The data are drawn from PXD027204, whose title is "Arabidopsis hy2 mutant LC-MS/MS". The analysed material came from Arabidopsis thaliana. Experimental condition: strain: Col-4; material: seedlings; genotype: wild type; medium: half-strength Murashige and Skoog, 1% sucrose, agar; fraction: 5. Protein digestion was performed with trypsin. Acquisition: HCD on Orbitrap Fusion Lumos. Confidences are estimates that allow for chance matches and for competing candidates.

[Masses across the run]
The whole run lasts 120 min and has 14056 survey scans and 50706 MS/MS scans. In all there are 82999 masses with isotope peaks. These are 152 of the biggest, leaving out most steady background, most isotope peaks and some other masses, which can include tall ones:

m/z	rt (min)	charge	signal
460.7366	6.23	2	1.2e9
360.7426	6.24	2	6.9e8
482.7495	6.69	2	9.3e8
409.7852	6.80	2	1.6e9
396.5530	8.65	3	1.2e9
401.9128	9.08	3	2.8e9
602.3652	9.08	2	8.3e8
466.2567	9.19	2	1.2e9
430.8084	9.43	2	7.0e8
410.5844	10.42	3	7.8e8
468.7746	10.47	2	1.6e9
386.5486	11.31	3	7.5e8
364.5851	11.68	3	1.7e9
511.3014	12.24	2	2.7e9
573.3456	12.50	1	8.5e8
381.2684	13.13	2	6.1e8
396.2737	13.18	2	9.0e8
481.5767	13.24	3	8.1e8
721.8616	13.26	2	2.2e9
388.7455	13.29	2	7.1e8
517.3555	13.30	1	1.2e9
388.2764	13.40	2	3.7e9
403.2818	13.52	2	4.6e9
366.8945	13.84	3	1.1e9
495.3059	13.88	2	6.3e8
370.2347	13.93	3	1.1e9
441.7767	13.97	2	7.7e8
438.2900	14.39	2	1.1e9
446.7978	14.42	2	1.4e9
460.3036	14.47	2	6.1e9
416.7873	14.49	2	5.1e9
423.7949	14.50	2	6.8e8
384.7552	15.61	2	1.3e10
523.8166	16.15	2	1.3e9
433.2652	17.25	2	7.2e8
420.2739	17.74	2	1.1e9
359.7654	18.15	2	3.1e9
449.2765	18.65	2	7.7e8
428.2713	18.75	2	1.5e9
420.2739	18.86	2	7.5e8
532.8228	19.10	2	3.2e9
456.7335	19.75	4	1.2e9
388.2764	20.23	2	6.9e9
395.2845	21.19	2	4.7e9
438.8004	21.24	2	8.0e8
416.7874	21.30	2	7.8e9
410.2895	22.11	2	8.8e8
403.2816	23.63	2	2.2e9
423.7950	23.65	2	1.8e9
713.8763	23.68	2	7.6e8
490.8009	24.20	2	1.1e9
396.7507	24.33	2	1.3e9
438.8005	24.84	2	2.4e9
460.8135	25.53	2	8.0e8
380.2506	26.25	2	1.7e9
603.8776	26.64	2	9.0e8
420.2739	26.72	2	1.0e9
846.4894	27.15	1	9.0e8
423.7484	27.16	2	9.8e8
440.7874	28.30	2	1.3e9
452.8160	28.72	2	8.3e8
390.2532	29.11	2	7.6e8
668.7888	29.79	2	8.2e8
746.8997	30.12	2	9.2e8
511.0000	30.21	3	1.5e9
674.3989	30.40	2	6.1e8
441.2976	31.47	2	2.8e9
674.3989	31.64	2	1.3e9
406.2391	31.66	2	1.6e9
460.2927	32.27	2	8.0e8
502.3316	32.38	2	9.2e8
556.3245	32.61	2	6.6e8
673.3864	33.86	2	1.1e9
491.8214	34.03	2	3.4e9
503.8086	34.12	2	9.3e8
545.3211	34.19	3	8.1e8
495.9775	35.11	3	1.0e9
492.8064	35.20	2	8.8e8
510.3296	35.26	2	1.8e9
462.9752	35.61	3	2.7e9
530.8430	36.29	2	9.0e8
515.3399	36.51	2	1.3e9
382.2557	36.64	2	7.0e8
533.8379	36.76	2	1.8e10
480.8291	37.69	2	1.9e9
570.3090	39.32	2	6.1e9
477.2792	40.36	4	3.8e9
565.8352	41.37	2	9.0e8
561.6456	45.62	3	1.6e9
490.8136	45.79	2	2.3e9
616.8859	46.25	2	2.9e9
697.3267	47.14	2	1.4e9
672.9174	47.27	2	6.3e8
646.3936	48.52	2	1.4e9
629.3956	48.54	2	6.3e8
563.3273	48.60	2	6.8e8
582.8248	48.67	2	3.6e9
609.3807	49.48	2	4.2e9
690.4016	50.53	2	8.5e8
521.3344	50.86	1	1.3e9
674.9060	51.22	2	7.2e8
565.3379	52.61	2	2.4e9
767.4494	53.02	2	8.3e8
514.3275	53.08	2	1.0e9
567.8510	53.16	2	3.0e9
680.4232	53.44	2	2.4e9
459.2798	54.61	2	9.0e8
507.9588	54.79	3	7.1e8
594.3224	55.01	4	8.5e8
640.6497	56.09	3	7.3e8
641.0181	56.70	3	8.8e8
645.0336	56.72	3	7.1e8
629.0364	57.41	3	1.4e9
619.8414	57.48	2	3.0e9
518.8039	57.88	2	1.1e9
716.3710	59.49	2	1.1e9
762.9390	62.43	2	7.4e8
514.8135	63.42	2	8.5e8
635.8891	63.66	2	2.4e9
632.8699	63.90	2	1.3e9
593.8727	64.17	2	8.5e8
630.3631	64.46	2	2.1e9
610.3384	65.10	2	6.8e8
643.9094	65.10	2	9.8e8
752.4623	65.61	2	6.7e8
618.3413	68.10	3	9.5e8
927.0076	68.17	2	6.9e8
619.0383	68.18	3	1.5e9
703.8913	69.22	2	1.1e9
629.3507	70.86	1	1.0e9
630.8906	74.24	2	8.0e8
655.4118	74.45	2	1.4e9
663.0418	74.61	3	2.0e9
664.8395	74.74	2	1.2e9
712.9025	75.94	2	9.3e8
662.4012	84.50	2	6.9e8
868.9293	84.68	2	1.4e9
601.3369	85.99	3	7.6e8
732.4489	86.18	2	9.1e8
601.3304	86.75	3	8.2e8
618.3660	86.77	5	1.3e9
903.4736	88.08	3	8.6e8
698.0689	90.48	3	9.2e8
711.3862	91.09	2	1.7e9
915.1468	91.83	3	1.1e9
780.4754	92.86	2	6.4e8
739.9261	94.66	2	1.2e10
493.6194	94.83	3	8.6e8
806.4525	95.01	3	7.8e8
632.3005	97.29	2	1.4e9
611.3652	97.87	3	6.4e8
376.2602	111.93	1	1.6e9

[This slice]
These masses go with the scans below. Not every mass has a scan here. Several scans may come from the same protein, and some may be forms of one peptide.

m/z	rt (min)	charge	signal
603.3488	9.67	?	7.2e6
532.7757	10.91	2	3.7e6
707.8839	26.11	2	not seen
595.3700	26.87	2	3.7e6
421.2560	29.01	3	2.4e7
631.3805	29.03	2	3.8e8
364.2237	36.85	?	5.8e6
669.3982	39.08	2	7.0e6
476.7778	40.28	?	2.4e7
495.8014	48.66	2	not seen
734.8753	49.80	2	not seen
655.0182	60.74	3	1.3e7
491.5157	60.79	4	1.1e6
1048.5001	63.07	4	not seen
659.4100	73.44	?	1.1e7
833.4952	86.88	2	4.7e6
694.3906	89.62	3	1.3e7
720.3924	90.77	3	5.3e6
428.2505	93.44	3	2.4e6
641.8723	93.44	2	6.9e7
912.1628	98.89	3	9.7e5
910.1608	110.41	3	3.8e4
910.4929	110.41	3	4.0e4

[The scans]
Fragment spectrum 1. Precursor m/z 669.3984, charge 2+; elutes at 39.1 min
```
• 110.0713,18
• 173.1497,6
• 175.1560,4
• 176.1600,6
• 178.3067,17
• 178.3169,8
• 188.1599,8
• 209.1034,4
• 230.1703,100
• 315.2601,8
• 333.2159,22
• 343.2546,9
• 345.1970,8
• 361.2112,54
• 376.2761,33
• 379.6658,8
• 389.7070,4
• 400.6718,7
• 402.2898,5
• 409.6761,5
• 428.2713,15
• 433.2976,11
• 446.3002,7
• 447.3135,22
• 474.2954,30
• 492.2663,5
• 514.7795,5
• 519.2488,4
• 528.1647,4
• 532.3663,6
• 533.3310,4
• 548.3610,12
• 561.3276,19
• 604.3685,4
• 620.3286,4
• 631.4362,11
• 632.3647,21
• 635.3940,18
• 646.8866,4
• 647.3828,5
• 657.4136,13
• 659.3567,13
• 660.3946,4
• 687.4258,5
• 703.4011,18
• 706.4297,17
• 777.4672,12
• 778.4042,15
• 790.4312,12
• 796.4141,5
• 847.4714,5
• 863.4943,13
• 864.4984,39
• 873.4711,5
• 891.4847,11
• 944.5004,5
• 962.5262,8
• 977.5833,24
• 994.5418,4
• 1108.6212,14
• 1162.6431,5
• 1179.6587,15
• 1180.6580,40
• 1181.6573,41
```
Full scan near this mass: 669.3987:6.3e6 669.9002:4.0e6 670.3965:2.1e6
Annotation:
| m/z | ion |
|---|---|
| 376.2761 | y1 |
| 447.3135 | y2 |
| 548.3610 | y3 |
| 635.3940 | y4 |
| 706.4297 | y5 |
| 777.4672 | y6 |
| 864.4984 | y7 |
| 977.5833 | y8 |
| 361.2112 | b1 |
| 474.2954 | b2 |
| 561.3276 | b3 |
| 632.3647 | b4 |
| 703.4011 | b5 |
| 790.4312 | b6 |
| 891.4847 | b7 |
| 962.5262 | b8 |
| 847.4714 | y7-NH3 |
| 873.4711 | b7-H2O |
| 944.5004 | b8-H2O |
| 333.2159 | a1 |
| 446.3002 | a2 |
| 533.3310 | a3 |
| 604.3685 | a4 |
| 660.3946 | parent-H2O++ |
| 230.1703 | cleaved tag |
Candidate: [TMT6plex]-MISAASTAK[TMT6plex] [99%]
Protein: Cysteine-rich receptor-like protein kinase 11 (CRK11, Q9ZP16)

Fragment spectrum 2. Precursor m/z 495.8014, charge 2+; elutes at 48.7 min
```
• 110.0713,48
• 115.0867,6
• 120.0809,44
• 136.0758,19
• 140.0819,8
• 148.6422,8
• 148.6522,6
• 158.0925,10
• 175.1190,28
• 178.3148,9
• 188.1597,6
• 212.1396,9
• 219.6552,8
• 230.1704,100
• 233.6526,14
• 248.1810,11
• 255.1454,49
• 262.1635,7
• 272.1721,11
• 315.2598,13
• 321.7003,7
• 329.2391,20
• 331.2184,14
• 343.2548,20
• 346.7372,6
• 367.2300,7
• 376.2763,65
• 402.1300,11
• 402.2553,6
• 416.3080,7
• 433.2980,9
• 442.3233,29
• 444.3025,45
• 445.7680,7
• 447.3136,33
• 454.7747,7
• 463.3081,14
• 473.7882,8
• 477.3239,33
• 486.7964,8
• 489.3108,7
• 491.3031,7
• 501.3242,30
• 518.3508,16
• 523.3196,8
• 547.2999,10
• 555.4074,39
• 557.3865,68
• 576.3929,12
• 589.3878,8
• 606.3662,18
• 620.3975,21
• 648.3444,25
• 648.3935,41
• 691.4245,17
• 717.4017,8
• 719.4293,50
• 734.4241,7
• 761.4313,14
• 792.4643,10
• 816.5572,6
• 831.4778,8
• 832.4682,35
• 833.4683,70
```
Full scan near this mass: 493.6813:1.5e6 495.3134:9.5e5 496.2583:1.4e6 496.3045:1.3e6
Annotation:
| m/z | ion |
|---|---|
| 175.1190 | y1 |
| 272.1721 | y2 |
| 547.2999 | y5 |
| 648.3444 | y6 |
| 343.2548 | b1 |
| 444.3025 | b2 |
| 501.3242 | b3 |
| 648.3935 | b4 |
| 719.4293 | b5 |
| 158.0925 | y1-NH3 |
| 255.1454 | y2-NH3 |
| 315.2598 | a1 |
| 416.3080 | a2 |
| 620.3975 | a4 |
| 486.7964 | parent-H2O++ |
| 120.0809 | imm(F) |
| 230.1704 | cleaved tag |
Candidate: [TMT6plex]-LTGFAPR [99%]
Protein: rRNA biogenesis protein RRP5 (RRP5, F4J8K6)
Likely interfering peptide: [TMT6plex]-VLIHTDVTK[TMT6plex] [z=3] - y1 376.2763, b2 442.3233, y2 477.3239, b3 555.4074, y3 576.3929, y4 691.4245, y5 792.4643

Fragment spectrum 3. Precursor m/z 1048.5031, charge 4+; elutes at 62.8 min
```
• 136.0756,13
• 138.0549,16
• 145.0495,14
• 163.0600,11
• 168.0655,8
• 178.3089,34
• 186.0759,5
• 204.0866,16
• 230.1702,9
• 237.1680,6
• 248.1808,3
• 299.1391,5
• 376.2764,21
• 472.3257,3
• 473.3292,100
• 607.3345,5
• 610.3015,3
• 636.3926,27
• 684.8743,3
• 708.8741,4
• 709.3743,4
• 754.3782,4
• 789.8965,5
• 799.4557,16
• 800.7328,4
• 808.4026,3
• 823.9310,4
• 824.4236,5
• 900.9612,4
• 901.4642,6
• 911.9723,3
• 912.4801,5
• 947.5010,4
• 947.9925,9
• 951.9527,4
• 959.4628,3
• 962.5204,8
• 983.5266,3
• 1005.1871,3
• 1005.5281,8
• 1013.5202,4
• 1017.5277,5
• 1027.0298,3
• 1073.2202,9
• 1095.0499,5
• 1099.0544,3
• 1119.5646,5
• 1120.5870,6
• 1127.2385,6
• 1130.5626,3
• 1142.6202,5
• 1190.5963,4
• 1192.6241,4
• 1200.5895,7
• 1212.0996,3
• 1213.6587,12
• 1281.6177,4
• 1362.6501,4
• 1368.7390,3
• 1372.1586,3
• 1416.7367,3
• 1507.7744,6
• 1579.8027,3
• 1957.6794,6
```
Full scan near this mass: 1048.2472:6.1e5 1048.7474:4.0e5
Annotation:
| m/z | ion |
|---|---|
| 376.2764 | y1 |
| 473.3292 | y2 |
| 237.1680 | y2++ |
| 1099.0544 | b16++ |
| 136.0756 | imm(Y) |
| 230.1702 | cleaved tag |
Candidate: [TMT6plex]-SSYLM[Oxidation]NGDDDK[TMT6plex]AQPLSEDNTSMEC[Carbamidomethyl]DPINDPK[TMT6plex] at M+1 [40%]; else something else [60%]
Protein: rRNA biogenesis protein RRP5 (RRP5, F4J8K6), if the peptide is right

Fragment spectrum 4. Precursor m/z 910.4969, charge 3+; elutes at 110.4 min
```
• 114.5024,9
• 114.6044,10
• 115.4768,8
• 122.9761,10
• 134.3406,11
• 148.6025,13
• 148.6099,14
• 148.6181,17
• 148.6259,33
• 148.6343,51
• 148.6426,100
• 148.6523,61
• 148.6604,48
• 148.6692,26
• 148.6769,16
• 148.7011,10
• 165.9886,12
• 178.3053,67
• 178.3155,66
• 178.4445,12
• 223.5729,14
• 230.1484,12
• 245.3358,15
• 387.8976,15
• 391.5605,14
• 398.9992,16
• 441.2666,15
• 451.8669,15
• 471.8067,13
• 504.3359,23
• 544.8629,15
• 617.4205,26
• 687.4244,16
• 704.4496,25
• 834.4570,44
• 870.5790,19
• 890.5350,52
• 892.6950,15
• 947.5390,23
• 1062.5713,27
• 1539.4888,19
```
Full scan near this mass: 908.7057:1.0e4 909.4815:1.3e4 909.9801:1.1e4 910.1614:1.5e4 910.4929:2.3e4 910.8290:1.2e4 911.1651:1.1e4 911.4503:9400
Annotation:
| m/z | ion |
|---|---|
| 504.3359 | y2 |
| 617.4205 | y3 |
| 704.4496 | y4 |
| 890.5350 | y5 |
| 834.4570 | b5 |
| 947.5390 | b6 |
| 1062.5713 | b7 |
| 687.4244 | y4-NH3 |
Candidate: [TMT6plex]-IYDNVLDANYDTLVWSLQK[TMT6plex] at M+1 [90%]
Protein: Glucan endo-1,3-beta-glucosidase 5 (At4g31140, Q9M088)

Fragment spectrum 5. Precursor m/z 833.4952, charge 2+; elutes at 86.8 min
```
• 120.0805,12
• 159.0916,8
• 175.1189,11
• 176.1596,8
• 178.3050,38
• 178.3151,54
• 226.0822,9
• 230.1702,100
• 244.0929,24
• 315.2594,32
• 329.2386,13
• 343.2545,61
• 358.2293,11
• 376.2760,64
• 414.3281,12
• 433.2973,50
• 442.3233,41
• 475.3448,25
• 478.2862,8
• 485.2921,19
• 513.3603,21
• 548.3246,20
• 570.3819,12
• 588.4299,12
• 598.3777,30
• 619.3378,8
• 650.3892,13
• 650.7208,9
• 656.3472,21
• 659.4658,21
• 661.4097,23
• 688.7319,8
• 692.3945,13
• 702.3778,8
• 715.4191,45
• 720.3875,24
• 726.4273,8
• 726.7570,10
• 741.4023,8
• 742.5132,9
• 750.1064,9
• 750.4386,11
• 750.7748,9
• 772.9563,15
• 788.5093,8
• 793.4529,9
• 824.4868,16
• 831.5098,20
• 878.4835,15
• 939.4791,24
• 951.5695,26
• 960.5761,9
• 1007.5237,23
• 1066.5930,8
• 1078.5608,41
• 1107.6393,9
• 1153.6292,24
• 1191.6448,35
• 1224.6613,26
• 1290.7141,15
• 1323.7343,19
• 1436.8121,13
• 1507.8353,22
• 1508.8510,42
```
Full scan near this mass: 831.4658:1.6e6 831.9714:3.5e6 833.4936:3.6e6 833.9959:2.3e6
Annotation:
| m/z | ion |
|---|---|
| 376.2760 | y1 |
| 475.3448 | y2 |
| 588.4299 | y3 |
| 659.4658 | y4 |
| 788.5093 | y5 |
| 951.5695 | y6 |
| 1066.5930 | y7 |
| 1153.6292 | y8 |
| 1224.6613 | y9 |
| 1323.7343 | y10 |
| 343.2545 | b1 |
| 442.3233 | b2 |
| 513.3603 | b3 |
| 715.4191 | b5 |
| 878.4835 | b6 |
| 1007.5237 | b7 |
| 1078.5608 | b8 |
| 1191.6448 | b9 |
| 1290.7141 | b10 |
| 315.2594 | a1 |
| 414.3281 | a2 |
| 824.4868 | parent-H2O++ |
| 230.1702 | cleaved tag |
Candidate: [TMT6plex]-LVASDYEALVK[TMT6plex] [99%]
Protein: Nuclear/nucleolar GTPase 2 (NUG2, Q9C923)

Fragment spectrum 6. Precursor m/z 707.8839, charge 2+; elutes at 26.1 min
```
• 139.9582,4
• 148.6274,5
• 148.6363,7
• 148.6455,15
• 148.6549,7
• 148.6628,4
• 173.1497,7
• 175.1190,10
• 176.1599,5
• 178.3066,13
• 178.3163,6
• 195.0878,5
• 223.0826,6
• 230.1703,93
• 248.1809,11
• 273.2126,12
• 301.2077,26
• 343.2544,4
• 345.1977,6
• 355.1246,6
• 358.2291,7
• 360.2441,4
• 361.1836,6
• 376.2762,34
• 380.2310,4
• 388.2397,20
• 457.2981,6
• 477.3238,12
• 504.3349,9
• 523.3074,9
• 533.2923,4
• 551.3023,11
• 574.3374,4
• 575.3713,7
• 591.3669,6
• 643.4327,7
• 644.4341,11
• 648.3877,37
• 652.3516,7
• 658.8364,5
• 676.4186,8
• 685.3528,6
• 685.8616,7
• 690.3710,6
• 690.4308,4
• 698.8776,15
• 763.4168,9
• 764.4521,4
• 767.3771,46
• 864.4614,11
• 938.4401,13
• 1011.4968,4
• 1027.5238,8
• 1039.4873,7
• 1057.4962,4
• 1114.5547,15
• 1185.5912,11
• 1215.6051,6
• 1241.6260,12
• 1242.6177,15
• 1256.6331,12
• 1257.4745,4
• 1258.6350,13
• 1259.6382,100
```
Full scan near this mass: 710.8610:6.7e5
Annotation:
| m/z | ion |
|---|---|
| 376.2762 | y1 |
| 477.3238 | y2 |
| 591.3669 | y3 |
| 648.3877 | y4 |
| 763.4168 | y5 |
| 864.4614 | y6 |
| 1027.5238 | y7 |
| 1114.5547 | y8 |
| 301.2077 | b1 |
| 388.2397 | b2 |
| 551.3023 | b3 |
| 652.3516 | b4 |
| 767.3771 | b5 |
| 938.4401 | b7 |
| 1039.4873 | b8 |
| 574.3374 | y3-NH3 |
| 533.2923 | b3-H2O |
| 273.2126 | a1 |
| 360.2441 | a2 |
| 523.3074 | a3 |
| 1011.4968 | a8 |
| 698.8776 | parent-H2O++ |
| 230.1703 | cleaved tag |
Candidate: [TMT6plex]-ASYTDGNTK[TMT6plex] [99%]
Protein: Early nodulin-like protein 15 (ENODL15, Q9SZ51)

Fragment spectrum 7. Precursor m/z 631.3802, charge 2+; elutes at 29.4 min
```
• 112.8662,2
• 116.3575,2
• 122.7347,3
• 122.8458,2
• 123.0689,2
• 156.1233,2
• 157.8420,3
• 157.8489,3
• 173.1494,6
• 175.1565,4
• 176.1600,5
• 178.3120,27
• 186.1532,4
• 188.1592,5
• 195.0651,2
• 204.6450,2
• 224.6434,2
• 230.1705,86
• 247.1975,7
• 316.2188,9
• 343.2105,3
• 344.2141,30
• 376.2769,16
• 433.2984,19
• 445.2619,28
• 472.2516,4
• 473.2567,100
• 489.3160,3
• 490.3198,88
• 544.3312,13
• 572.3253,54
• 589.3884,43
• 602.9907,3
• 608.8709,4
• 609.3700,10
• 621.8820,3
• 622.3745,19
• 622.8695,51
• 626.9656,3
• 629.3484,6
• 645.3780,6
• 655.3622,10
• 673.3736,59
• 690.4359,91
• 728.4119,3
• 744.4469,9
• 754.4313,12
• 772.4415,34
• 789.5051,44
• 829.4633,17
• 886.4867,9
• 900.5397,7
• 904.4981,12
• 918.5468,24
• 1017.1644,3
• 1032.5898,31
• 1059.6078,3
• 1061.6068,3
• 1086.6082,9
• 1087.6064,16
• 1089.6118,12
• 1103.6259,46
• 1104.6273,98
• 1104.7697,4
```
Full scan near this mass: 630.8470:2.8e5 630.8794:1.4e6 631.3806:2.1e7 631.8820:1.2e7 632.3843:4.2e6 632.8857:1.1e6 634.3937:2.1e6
Annotation:
| m/z | ion |
|---|---|
| 376.2769 | y1 |
| 433.2984 | y2 |
| 490.3198 | y3 |
| 589.3884 | y4 |
| 690.4359 | y5 |
| 789.5051 | y6 |
| 918.5468 | y7 |
| 344.2141 | b1 |
| 473.2567 | b2 |
| 572.3253 | b3 |
| 673.3736 | b4 |
| 772.4415 | b5 |
| 829.4633 | b6 |
| 886.4867 | b7 |
| 900.5397 | y7-H2O |
| 655.3622 | b4-H2O |
| 754.4313 | b5-H2O |
| 316.2188 | a1 |
| 445.2619 | a2 |
| 544.3312 | a3 |
| 645.3780 | a4 |
| 744.4469 | a5 |
| 622.3745 | parent-H2O++ |
| 622.8695 | parent-NH3++ |
| 230.1705 | cleaved tag |
Candidate: [TMT6plex]-NEVTVGGK[TMT6plex] [99%]
Protein: Early nodulin-like protein 15 (ENODL15, Q9SZ51) (or a close relative)

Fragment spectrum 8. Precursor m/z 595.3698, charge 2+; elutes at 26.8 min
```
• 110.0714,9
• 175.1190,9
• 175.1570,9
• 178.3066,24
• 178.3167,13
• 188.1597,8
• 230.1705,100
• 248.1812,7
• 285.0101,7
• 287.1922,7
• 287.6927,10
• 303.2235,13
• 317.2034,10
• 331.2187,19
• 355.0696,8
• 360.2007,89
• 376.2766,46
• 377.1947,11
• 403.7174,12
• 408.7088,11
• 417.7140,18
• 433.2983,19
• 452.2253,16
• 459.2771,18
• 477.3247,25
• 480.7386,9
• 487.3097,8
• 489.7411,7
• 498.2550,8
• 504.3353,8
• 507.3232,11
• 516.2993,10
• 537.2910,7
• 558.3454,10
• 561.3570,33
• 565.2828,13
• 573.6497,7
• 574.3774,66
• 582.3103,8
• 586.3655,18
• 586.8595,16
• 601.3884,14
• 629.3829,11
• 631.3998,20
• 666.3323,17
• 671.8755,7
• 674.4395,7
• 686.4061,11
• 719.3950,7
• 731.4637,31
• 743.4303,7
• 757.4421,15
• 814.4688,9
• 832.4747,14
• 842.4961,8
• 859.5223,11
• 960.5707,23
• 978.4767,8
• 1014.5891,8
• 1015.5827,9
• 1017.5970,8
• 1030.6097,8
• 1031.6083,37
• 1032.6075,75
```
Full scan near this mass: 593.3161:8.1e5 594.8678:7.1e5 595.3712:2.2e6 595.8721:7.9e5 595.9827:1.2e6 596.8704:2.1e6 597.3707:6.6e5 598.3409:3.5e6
Annotation:
| m/z | ion |
|---|---|
| 376.2766 | y1 |
| 433.2983 | y2 |
| 504.3353 | y3 |
| 561.3570 | y4 |
| 674.4395 | y5 |
| 731.4637 | y6 |
| 859.5223 | y7 |
| 331.2187 | b1 |
| 459.2771 | b2 |
| 516.2993 | b3 |
| 629.3829 | b4 |
| 686.4061 | b5 |
| 757.4421 | b6 |
| 814.4688 | b7 |
| 487.3097 | y3-NH3 |
| 842.4961 | y7-NH3 |
| 303.2235 | a1 |
| 601.3884 | a4 |
| 586.3655 | parent-H2O++ |
| 586.8595 | parent-NH3++ |
| 230.1705 | cleaved tag |
Candidate: [TMT6plex]-TQGLGAGK[TMT6plex] [99%]
Protein: UDP-glucose 6-dehydrogenase 1 (UGD1, Q9FZE1)

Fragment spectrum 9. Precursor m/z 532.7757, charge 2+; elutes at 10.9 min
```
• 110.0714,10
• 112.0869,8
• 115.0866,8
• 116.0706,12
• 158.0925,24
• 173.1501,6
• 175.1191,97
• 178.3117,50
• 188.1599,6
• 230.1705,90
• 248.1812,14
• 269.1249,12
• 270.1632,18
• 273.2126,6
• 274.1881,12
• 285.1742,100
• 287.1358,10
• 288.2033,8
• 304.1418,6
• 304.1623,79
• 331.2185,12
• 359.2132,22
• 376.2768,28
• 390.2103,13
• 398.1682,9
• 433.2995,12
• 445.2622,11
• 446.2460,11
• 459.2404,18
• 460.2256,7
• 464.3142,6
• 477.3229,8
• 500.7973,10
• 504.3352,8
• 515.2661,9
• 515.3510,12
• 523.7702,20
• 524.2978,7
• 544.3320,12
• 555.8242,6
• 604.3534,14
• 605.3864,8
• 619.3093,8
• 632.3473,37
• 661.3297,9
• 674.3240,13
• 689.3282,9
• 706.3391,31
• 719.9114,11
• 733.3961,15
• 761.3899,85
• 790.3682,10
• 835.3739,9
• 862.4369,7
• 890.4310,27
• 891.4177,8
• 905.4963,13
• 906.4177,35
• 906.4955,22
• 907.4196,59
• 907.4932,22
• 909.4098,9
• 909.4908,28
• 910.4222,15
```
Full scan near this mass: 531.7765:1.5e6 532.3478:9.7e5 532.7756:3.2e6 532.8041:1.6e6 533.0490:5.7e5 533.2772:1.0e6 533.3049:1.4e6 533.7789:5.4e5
Annotation:
| m/z | ion |
|---|---|
| 175.1191 | y1 |
| 304.1623 | y2 |
| 619.3093 | y5 |
| 706.3391 | y6 |
| 359.2132 | b1 |
| 446.2460 | b2 |
| 632.3473 | b4 |
| 761.3899 | b5 |
| 890.4310 | b6 |
| 158.0925 | y1-NH3 |
| 287.1358 | y2-NH3 |
| 515.2661 | b3-H2O |
| 331.2185 | a1 |
| 604.3534 | a4 |
| 733.3961 | a5 |
| 862.4369 | a6 |
| 523.7702 | parent-H2O++ |
| 112.0869 | imm(R-NH3) |
| 230.1705 | cleaved tag |
Candidate: [TMT6plex]-ESSVEER [35%]; else something else [65%]
Protein: Ferritin-3, chloroplastic (FER3, Q9LYN2), if the peptide is right

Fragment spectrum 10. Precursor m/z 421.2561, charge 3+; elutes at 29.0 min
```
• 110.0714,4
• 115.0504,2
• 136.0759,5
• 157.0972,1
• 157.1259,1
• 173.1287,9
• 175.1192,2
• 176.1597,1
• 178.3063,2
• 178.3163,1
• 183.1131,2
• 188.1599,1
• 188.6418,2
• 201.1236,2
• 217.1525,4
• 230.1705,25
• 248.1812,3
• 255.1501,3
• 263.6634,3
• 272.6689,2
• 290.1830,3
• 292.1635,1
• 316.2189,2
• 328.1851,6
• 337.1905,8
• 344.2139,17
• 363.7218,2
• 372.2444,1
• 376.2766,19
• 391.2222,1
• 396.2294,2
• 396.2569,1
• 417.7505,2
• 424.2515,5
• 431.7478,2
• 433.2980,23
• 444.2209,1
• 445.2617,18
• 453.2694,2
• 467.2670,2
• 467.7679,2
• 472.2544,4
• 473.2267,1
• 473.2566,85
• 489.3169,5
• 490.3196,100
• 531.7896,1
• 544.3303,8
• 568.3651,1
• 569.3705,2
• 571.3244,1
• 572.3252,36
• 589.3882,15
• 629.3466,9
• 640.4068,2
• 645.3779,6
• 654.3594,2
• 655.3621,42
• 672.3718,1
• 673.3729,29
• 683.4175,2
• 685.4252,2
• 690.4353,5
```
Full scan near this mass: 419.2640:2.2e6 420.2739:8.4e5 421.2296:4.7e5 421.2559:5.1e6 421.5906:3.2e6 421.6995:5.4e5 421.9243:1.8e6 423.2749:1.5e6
Same neutral mass as scan 7, in a different charge state and at about the same time. Recurring here: that scan's b2, b3, b4, y1, y2, y3, y4 and y5.
Annotation:
| m/z | ion |
|---|---|
| 376.2766 | y1 |
| 188.6418 | y1++ |
| 433.2980 | y2 |
| 217.1525 | y2++ |
| 490.3196 | y3 |
| 589.3882 | y4 |
| 690.4353 | y5 |
| 344.2139 | b1 |
| 473.2566 | b2 |
| 572.3252 | b3 |
| 673.3729 | b4 |
| 655.3621 | b4-H2O |
| 316.2189 | a1 |
| 445.2617 | a2 |
| 544.3303 | a3 |
| 645.3779 | a4 |
| 115.0504 | internal-GG |
| 157.0972 | internal-VG |
| 173.1287 | internal-VT-CO |
| 183.1131 | internal-VT-H2O |
| 201.1236 | internal-VT |
| 230.1705 | cleaved tag |
Candidate: [TMT6plex]-NEVTVGGK[TMT6plex] [99%]
Protein: Early nodulin-like protein 15 (ENODL15, Q9SZ51) (or a close relative)

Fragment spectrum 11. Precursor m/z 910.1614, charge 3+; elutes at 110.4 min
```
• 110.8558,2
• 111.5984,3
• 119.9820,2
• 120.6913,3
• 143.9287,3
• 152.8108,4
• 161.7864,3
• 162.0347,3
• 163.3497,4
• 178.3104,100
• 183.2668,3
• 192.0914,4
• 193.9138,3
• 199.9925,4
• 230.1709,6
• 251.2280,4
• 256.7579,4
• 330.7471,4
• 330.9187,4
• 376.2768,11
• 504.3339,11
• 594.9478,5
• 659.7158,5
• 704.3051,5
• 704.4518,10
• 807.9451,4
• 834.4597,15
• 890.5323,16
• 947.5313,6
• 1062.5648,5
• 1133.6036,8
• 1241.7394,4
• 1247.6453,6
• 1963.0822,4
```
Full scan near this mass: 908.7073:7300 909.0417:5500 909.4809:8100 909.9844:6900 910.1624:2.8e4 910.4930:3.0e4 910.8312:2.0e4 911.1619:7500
Annotation:
| m/z | ion |
|---|---|
| 376.2768 | y1 |
| 504.3339 | y2 |
| 704.4518 | y4 |
| 890.5323 | y5 |
| 834.4597 | b5 |
| 947.5313 | b6 |
| 1062.5648 | b7 |
| 1133.6036 | b8 |
| 1247.6453 | b9 |
| 230.1709 | cleaved tag |
Candidate: [TMT6plex]-IYDNVLDANYDTLVWSLQK[TMT6plex] [98%]
Protein: Glucan endo-1,3-beta-glucosidase 5 (At4g31140, Q9M088)

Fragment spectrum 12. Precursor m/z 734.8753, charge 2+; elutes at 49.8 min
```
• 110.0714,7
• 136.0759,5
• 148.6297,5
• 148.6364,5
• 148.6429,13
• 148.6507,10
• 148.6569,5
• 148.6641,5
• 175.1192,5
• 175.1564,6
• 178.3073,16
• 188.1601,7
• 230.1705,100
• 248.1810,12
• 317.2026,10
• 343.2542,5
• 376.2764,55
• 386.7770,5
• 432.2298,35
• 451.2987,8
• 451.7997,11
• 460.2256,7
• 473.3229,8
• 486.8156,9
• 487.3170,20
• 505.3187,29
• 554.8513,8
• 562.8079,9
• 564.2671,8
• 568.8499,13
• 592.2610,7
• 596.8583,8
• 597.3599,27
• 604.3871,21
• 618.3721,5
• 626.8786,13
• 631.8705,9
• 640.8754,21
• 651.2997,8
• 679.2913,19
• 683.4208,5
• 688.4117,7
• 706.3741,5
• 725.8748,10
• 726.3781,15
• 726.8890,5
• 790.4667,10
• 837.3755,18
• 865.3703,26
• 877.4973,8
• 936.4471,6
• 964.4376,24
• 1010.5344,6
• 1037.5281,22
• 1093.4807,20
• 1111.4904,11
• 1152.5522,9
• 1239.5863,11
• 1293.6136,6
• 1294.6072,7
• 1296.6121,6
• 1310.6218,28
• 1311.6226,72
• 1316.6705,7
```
Annotation:
| m/z | ion |
|---|---|
| 376.2764 | y1 |
| 505.3187 | y2 |
| 604.3871 | y3 |
| 790.4667 | y4 |
| 877.4973 | y5 |
| 1037.5281 | y6 |
| 1152.5522 | y7 |
| 317.2026 | b1 |
| 432.2298 | b2 |
| 592.2610 | b3 |
| 679.2913 | b4 |
| 865.3703 | b5 |
| 964.4376 | b6 |
| 1093.4807 | b7 |
| 564.2671 | a3 |
| 651.2997 | a4 |
| 837.3755 | a5 |
| 936.4471 | a6 |
| 725.8748 | parent-H2O++ |
| 230.1705 | cleaved tag |
| 726.3781 | parent-H2O++ 13C |
Candidate: [TMT6plex]-SDC[Carbamidomethyl]SWVEK[TMT6plex] [90%]
Protein: rRNA biogenesis protein RRP5 (RRP5, F4J8K6)

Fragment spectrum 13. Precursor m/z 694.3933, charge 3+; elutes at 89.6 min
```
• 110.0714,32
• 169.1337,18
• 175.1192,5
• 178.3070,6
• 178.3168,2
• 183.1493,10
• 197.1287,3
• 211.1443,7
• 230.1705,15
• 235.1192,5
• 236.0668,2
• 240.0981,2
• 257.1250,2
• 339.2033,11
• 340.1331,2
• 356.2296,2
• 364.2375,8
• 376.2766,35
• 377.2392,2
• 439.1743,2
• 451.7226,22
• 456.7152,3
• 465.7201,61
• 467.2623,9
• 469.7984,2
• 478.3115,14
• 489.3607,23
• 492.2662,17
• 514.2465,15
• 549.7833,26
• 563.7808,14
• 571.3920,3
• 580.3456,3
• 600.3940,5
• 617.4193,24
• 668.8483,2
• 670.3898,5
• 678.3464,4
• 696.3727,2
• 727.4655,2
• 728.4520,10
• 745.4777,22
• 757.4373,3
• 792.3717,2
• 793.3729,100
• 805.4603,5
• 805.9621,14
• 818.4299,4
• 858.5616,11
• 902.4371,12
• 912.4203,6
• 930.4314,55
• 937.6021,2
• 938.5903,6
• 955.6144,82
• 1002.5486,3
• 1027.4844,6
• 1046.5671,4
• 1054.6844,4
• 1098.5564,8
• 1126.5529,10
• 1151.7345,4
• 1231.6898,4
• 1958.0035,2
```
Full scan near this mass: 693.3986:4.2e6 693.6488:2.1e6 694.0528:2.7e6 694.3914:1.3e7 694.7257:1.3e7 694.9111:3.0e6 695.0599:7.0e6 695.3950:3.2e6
Annotation:
| m/z | ion |
|---|---|
| 376.2766 | y1 |
| 489.3607 | y2 |
| 617.4193 | y3 |
| 745.4777 | y4 |
| 858.5616 | y5 |
| 955.6144 | y6 |
| 478.3115 | y6++ |
| 1054.6844 | y7 |
| 1151.7345 | y8 |
| 377.2392 | b1 |
| 492.2662 | b2 |
| 678.3464 | b3 |
| 793.3729 | b4 |
| 930.4314 | b5 |
| 465.7201 | b5++ |
| 1027.4844 | b6 |
| 514.2465 | b6++ |
| 1126.5529 | b7 |
| 563.7808 | b7++ |
| 668.8483 | b9++ |
| 600.3940 | y3-NH3 |
| 727.4655 | y4-H2O |
| 728.4520 | y4-NH3 |
| 938.5903 | y6-NH3 |
| 469.7984 | y6-NH3++ |
| 912.4203 | b5-H2O |
| 456.7152 | b5-H2O++ |
| 902.4371 | a5 |
| 1098.5564 | a7 |
| 169.1337 | internal-PV-CO |
| 183.1493 | internal-PL-CO |
| 197.1287 | internal-PV |
| 211.1443 | internal-PL |
| 235.1192 | internal-HP |
| 257.1250 | internal-QQ |
| 339.2033 | internal-PLQ |
| 439.1743 | internal-WDH |
| 467.2623 | internal-PLQQ |
| 580.3456 | internal-PLQQI |
| 110.0714 | imm(H) |
| 230.1705 | cleaved tag |
Candidate: [TMT6plex]-FDWDHPVPLQQIK[TMT6plex] [99%]
Protein: UDP-glucose 6-dehydrogenase 1 (UGD1, Q9FZE1)
Likely interfering peptide: [TMT6plex]-ISLC[Carbamidomethyl]DALIVR [z=2] - y1 175.1192, y5 571.3920, b5 818.4299, b7 1002.5486, y9 1046.5671

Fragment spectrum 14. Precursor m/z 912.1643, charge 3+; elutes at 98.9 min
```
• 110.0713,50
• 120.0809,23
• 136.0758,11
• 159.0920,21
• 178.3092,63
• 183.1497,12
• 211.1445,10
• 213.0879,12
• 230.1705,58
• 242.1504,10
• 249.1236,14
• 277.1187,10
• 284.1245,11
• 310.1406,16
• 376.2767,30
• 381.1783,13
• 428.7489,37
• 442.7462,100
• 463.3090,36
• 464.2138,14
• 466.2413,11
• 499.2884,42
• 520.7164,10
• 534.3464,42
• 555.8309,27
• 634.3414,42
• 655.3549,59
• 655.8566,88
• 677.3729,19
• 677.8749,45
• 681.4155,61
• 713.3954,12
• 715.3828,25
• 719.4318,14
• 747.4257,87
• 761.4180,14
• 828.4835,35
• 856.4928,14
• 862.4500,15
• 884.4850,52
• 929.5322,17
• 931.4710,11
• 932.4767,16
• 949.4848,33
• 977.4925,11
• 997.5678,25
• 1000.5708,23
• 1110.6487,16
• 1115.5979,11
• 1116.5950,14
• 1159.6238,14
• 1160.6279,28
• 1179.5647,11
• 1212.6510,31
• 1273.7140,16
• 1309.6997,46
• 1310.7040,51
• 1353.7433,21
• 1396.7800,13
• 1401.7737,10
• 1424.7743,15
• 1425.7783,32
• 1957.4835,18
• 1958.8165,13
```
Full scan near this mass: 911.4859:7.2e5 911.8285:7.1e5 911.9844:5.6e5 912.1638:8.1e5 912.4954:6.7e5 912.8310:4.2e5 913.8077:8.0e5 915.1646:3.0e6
Annotation:
| m/z | ion |
|---|---|
| 376.2767 | y1 |
| 463.3090 | y2 |
| 534.3464 | y3 |
| 681.4155 | y4 |
| 828.4835 | y5 |
| 929.5322 | y6 |
| 1000.5708 | y7 |
| 1115.5979 | y8 |
| 1212.6510 | y9 |
| 1309.6997 | y10 |
| 655.3549 | y10++ |
| 634.3414 | b3 |
| 747.4257 | b4 |
| 884.4850 | b5 |
| 442.7462 | b5++ |
| 997.5678 | b6 |
| 499.2884 | b6++ |
| 1110.6487 | b7 |
| 555.8309 | b7++ |
| 1353.7433 | b10 |
| 677.3729 | b10++ |
| 1424.7743 | b11 |
| 761.4180 | b12++ |
| 719.4318 | a4 |
| 856.4928 | a5 |
| 1396.7800 | a11 |
| 213.0879 | internal-PD |
| 242.1504 | internal-QL |
| 249.1236 | internal-TF |
| 284.1245 | internal-PDA |
| 310.1406 | internal-PPD |
| 381.1783 | internal-APPD |
| 110.0713 | imm(H) |
| 120.0809 | imm(F) |
| 230.1705 | cleaved tag |
| 655.8566 | y10++ 13C |
| 677.8749 | b10++ 13C |
| 1116.5950 | y8 13C |
| 1310.7040 | y10 13C |
| 1425.7783 | b11 13C |
Candidate: [TMT6plex]-FEQLHLLGEGAPPDATFFASK[TMT6plex] at M+1 [99%]
Protein: Brefeldin A-inhibited guanine nucleotide-exchange protein 2 (BIG2, Q9LZX8)

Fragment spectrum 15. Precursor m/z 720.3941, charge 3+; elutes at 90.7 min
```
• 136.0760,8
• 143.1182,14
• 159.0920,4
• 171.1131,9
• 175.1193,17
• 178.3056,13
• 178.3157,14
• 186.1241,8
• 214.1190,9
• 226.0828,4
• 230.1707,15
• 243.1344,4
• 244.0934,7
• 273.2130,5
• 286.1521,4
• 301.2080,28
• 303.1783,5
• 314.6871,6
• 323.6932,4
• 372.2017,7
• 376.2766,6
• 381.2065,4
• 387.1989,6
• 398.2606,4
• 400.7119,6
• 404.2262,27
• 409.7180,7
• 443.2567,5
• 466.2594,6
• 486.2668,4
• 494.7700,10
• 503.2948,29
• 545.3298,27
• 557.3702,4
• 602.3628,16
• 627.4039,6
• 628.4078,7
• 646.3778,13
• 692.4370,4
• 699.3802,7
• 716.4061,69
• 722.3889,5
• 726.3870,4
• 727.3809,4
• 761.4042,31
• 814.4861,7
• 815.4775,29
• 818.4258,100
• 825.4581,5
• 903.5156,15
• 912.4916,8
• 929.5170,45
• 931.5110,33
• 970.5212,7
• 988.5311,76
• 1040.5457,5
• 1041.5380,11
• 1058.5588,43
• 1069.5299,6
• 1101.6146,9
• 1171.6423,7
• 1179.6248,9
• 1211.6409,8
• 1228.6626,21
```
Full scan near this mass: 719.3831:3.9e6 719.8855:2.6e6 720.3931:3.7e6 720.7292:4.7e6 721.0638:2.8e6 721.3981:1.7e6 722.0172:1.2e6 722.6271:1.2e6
Annotation: none
Candidate: no peptide assigned

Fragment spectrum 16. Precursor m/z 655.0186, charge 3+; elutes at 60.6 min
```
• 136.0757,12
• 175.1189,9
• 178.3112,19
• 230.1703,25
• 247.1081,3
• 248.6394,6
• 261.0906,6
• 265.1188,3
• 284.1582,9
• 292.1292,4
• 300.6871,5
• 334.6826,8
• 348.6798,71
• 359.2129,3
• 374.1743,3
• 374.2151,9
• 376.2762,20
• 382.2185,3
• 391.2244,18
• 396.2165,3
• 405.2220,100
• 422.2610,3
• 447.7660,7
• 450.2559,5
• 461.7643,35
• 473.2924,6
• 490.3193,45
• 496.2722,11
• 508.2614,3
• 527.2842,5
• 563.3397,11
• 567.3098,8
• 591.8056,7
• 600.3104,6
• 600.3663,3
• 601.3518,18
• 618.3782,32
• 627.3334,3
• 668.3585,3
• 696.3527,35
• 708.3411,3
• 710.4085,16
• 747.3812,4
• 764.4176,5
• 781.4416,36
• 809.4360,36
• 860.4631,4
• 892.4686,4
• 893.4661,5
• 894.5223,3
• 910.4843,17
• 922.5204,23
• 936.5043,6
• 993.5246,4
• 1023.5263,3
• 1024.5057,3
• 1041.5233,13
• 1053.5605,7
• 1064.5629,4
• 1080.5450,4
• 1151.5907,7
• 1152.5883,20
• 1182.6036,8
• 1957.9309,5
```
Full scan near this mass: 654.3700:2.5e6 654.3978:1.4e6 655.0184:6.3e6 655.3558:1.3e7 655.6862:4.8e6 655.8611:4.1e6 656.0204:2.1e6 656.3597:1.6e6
Annotation:
| m/z | ion |
|---|---|
| 376.2762 | y1 |
| 490.3193 | y2 |
| 618.3782 | y3 |
| 781.4416 | y4 |
| 391.2244 | y4++ |
| 910.4843 | y5 |
| 1041.5233 | y6 |
| 359.2129 | b1 |
| 496.2722 | b2 |
| 248.6394 | b2++ |
| 567.3098 | b3 |
| 284.1582 | b3++ |
| 696.3527 | b4 |
| 348.6798 | b4++ |
| 809.4360 | b5 |
| 405.2220 | b5++ |
| 922.5204 | b6 |
| 461.7643 | b6++ |
| 1053.5605 | b7 |
| 527.2842 | b7++ |
| 1182.6036 | b8 |
| 591.8056 | b8++ |
| 473.2924 | y2-NH3 |
| 600.3663 | y3-H2O |
| 601.3518 | y3-NH3 |
| 764.4176 | y4-NH3 |
| 892.4686 | y5-H2O |
| 893.4661 | y5-NH3 |
| 1024.5057 | y6-NH3 |
| 396.2165 | b5-H2O++ |
| 668.3585 | a4 |
| 894.5223 | a6 |
| 261.0906 | internal-ME |
| 292.1292 | internal-YQ |
| 374.1743 | internal-LME |
| 136.0757 | imm(Y) |
| 230.1703 | cleaved tag |
Candidate: [TMT6plex]-EHAELLMEYQNK[TMT6plex] [99%]
Protein: Ferritin-3, chloroplastic (FER3, Q9LYN2)
Likely interfering peptide: [TMT6plex]-GYLFPEGAAR [z=2] - y1 175.1189, y4 374.2151, b2 450.2559, b3 563.3397, y6 600.3104, b4 710.4085, y7 747.3812, y8 860.4631, b6 936.5043, b7 993.5246, y9 1023.5263, b8 1064.5629

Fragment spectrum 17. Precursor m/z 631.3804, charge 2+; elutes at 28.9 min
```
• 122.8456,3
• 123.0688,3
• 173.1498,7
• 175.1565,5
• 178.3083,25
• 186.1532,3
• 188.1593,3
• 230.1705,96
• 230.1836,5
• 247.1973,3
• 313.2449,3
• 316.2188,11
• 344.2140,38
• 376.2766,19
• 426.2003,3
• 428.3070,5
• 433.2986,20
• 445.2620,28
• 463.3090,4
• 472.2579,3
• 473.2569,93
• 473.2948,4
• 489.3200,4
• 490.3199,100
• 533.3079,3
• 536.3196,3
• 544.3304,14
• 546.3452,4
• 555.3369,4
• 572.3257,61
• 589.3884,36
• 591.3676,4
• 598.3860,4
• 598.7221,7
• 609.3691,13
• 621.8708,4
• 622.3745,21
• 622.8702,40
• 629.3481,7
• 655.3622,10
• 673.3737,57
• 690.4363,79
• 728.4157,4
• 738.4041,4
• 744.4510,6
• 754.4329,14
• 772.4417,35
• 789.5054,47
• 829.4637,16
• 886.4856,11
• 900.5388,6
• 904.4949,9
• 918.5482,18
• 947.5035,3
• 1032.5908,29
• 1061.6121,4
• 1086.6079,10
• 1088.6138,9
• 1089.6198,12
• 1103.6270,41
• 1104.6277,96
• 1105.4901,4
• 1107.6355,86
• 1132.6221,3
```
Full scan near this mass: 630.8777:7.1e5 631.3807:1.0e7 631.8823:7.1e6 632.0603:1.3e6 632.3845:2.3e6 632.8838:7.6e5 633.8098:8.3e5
The same neutral mass as scan 10, at another charge and at about the same time. The peaks in common include scan 10's b2, b3, b4, y1, y2, y3, y4 and y5.
Annotation:
| m/z | ion |
|---|---|
| 376.2766 | y1 |
| 433.2986 | y2 |
| 490.3199 | y3 |
| 589.3884 | y4 |
| 690.4363 | y5 |
| 789.5054 | y6 |
| 918.5482 | y7 |
| 344.2140 | b1 |
| 473.2569 | b2 |
| 572.3257 | b3 |
| 673.3737 | b4 |
| 772.4417 | b5 |
| 829.4637 | b6 |
| 886.4856 | b7 |
| 473.2948 | y3-NH3 |
| 900.5388 | y7-H2O |
| 655.3622 | b4-H2O |
| 754.4329 | b5-H2O |
| 316.2188 | a1 |
| 445.2620 | a2 |
| 544.3304 | a3 |
| 744.4510 | a5 |
| 622.3745 | parent-H2O++ |
| 622.8702 | parent-NH3++ |
| 230.1705 | cleaved tag |
Candidate: [TMT6plex]-NEVTVGGK[TMT6plex] [99%]
Protein: Early nodulin-like protein 15 (ENODL15, Q9SZ51) (or a close relative)

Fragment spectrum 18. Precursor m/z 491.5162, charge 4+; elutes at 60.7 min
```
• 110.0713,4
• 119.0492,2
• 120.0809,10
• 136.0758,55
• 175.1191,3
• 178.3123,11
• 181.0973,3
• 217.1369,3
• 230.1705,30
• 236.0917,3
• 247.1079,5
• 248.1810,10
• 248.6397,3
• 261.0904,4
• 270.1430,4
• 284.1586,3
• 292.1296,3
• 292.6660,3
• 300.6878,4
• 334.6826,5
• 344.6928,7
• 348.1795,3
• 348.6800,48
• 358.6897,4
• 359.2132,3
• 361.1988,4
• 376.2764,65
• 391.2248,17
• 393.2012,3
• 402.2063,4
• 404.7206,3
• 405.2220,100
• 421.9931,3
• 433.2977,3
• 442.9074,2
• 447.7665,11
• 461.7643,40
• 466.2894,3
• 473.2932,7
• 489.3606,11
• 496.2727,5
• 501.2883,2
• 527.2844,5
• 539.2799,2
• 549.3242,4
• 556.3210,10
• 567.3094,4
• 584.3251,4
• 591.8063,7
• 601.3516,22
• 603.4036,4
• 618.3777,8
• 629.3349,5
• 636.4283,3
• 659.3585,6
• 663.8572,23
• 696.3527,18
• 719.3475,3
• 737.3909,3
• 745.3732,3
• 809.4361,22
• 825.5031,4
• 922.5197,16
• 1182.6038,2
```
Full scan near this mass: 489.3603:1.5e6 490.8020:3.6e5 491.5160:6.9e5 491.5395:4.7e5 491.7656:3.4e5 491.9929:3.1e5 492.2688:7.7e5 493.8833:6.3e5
The same neutral mass as scan 16, in a different charge state and at about the same time. Recurring here: scan 16's b6, b6++, b7++, b8, b8++, y1, y3 and y4++.
Annotation:
| m/z | ion |
|---|---|
| 376.2764 | y1 |
| 618.3777 | y3 |
| 391.2248 | y4++ |
| 359.2132 | b1 |
| 496.2727 | b2 |
| 248.6397 | b2++ |
| 567.3094 | b3 |
| 284.1586 | b3++ |
| 696.3527 | b4 |
| 348.6800 | b4++ |
| 809.4361 | b5 |
| 405.2220 | b5++ |
| 922.5197 | b6 |
| 461.7643 | b6++ |
| 527.2844 | b7++ |
| 1182.6038 | b8 |
| 591.8063 | b8++ |
| 473.2932 | y2-NH3 |
| 601.3516 | y3-NH3 |
| 261.0904 | internal-ME |
| 292.1296 | internal-YQ |
| 110.0713 | imm(H) |
| 136.0758 | imm(Y) |
| 230.1705 | cleaved tag |
Candidate: [TMT6plex]-EHAELLMEYQNK[TMT6plex] [99%]
Protein: Ferritin-3, chloroplastic (FER3, Q9LYN2)

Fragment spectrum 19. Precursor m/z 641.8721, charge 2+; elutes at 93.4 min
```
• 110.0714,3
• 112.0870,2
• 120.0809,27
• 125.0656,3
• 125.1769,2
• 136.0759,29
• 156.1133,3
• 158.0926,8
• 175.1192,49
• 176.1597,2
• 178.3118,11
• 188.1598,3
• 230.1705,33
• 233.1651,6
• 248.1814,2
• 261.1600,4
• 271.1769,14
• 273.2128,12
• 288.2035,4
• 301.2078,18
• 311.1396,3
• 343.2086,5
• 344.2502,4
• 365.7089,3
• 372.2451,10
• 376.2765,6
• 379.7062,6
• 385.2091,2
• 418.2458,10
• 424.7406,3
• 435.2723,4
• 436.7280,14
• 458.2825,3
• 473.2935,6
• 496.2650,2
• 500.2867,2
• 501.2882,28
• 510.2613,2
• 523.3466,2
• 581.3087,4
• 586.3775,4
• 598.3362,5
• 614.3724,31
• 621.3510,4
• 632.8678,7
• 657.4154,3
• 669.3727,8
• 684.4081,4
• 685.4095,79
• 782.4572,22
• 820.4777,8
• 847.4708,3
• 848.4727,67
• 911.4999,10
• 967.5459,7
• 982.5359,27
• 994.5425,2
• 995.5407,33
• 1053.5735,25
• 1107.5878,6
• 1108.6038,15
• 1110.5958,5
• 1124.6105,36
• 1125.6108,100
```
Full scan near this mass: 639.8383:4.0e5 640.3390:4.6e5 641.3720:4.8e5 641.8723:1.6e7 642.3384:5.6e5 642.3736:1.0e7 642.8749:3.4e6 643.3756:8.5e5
Annotation:
| m/z | ion |
|---|---|
| 175.1192 | y1 |
| 288.2035 | y2 |
| 435.2723 | y3 |
| 598.3362 | y4 |
| 669.3727 | y5 |
| 782.4572 | y6 |
| 911.4999 | y7 |
| 982.5359 | y8 |
| 301.2078 | b1 |
| 372.2451 | b2 |
| 501.2882 | b3 |
| 614.3724 | b4 |
| 685.4095 | b5 |
| 848.4727 | b6 |
| 995.5407 | b7 |
| 158.0926 | y1-NH3 |
| 271.1769 | y2-NH3 |
| 418.2458 | y3-NH3 |
| 581.3087 | y4-NH3 |
| 273.2128 | a1 |
| 344.2502 | a2 |
| 473.2935 | a3 |
| 586.3775 | a4 |
| 657.4154 | a5 |
| 820.4777 | a6 |
| 967.5459 | a7 |
| 632.8678 | parent-H2O++ |
| 233.1651 | internal-FL-CO |
| 261.1600 | internal-FL |
| 311.1396 | internal-YF |
| 385.2091 | internal-AELA |
| 112.0870 | imm(R-NH3) |
| 120.0809 | imm(F) |
| 136.0759 | imm(Y) |
| 230.1705 | cleaved tag |
Candidate: [TMT6plex]-AAELAYFLR [99%]
Protein: Photosystem I assembly protein Ycf4 (ycf4, P56788)

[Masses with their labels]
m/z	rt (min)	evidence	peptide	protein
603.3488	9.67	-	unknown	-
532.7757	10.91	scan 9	[TMT6plex]-ESSVEER (only a guess)	FER3, if the peptide is right
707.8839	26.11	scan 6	[TMT6plex]-ASYTDGNTK[TMT6plex]	ENODL15
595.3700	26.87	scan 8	[TMT6plex]-TQGLGAGK[TMT6plex]	UGD1
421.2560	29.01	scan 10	[TMT6plex]-NEVTVGGK[TMT6plex]	ENODL15 (or a close relative)
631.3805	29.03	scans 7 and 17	[TMT6plex]-NEVTVGGK[TMT6plex]	ENODL15 (or a close relative)
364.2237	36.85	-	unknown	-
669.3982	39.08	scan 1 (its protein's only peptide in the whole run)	[TMT6plex]-MISAASTAK[TMT6plex]	CRK11 (rests on one peptide)
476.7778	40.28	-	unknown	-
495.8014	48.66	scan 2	[TMT6plex]-LTGFAPR	RRP5
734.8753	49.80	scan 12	[TMT6plex]-SDC[Carbamidomethyl]SWVEK[TMT6plex]	RRP5
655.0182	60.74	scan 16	[TMT6plex]-EHAELLMEYQNK[TMT6plex]	FER3
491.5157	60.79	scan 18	[TMT6plex]-EHAELLMEYQNK[TMT6plex]	FER3
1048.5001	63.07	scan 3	[TMT6plex]-SSYLM[Oxidation]NGDDDK[TMT6plex]AQPLSEDNTSMEC[Carbamidomethyl]DPINDPK[TMT6plex] at M+1 (only a guess)	RRP5, if the peptide is right
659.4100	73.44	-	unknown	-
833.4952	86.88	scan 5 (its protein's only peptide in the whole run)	[TMT6plex]-LVASDYEALVK[TMT6plex]	NUG2 (rests on one peptide)
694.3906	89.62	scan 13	[TMT6plex]-FDWDHPVPLQQIK[TMT6plex]	UGD1
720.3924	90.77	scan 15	unknown	-
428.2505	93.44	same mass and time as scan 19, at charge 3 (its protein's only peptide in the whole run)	[TMT6plex]-AAELAYFLR	ycf4 (rests on one peptide)
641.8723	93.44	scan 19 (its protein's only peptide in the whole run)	[TMT6plex]-AAELAYFLR	ycf4 (rests on one peptide)
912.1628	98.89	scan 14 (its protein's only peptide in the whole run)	[TMT6plex]-FEQLHLLGEGAPPDATFFASK[TMT6plex] at M+1	BIG2 (rests on one peptide)
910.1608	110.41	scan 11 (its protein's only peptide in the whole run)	[TMT6plex]-IYDNVLDANYDTLVWSLQK[TMT6plex]	At4g31140 (rests on one peptide)
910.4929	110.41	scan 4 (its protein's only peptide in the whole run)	[TMT6plex]-IYDNVLDANYDTLVWSLQK[TMT6plex] at M+1	At4g31140 (rests on one peptide)

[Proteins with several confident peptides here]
- Scans 2 and 12: 2 peptides of rRNA biogenesis protein RRP5 (RRP5, F4J8K6). These scans cover residues 776-782 and 855-862 of its 1920 residues. Scan 3 may belong here too.
- Scans 6, 7, 10 and 17: 2 peptides of Early nodulin-like protein 15 (ENODL15, Q9SZ51). These scans cover residues 25-32 and 90-98 of its 177 residues. 1 of the peptides could also come from a close relative.
- Scans 8 and 13: 2 peptides of UDP-glucose 6-dehydrogenase 1 (UGD1, Q9FZE1). These scans cover residues 92-99 and 381-393 of its 481 residues.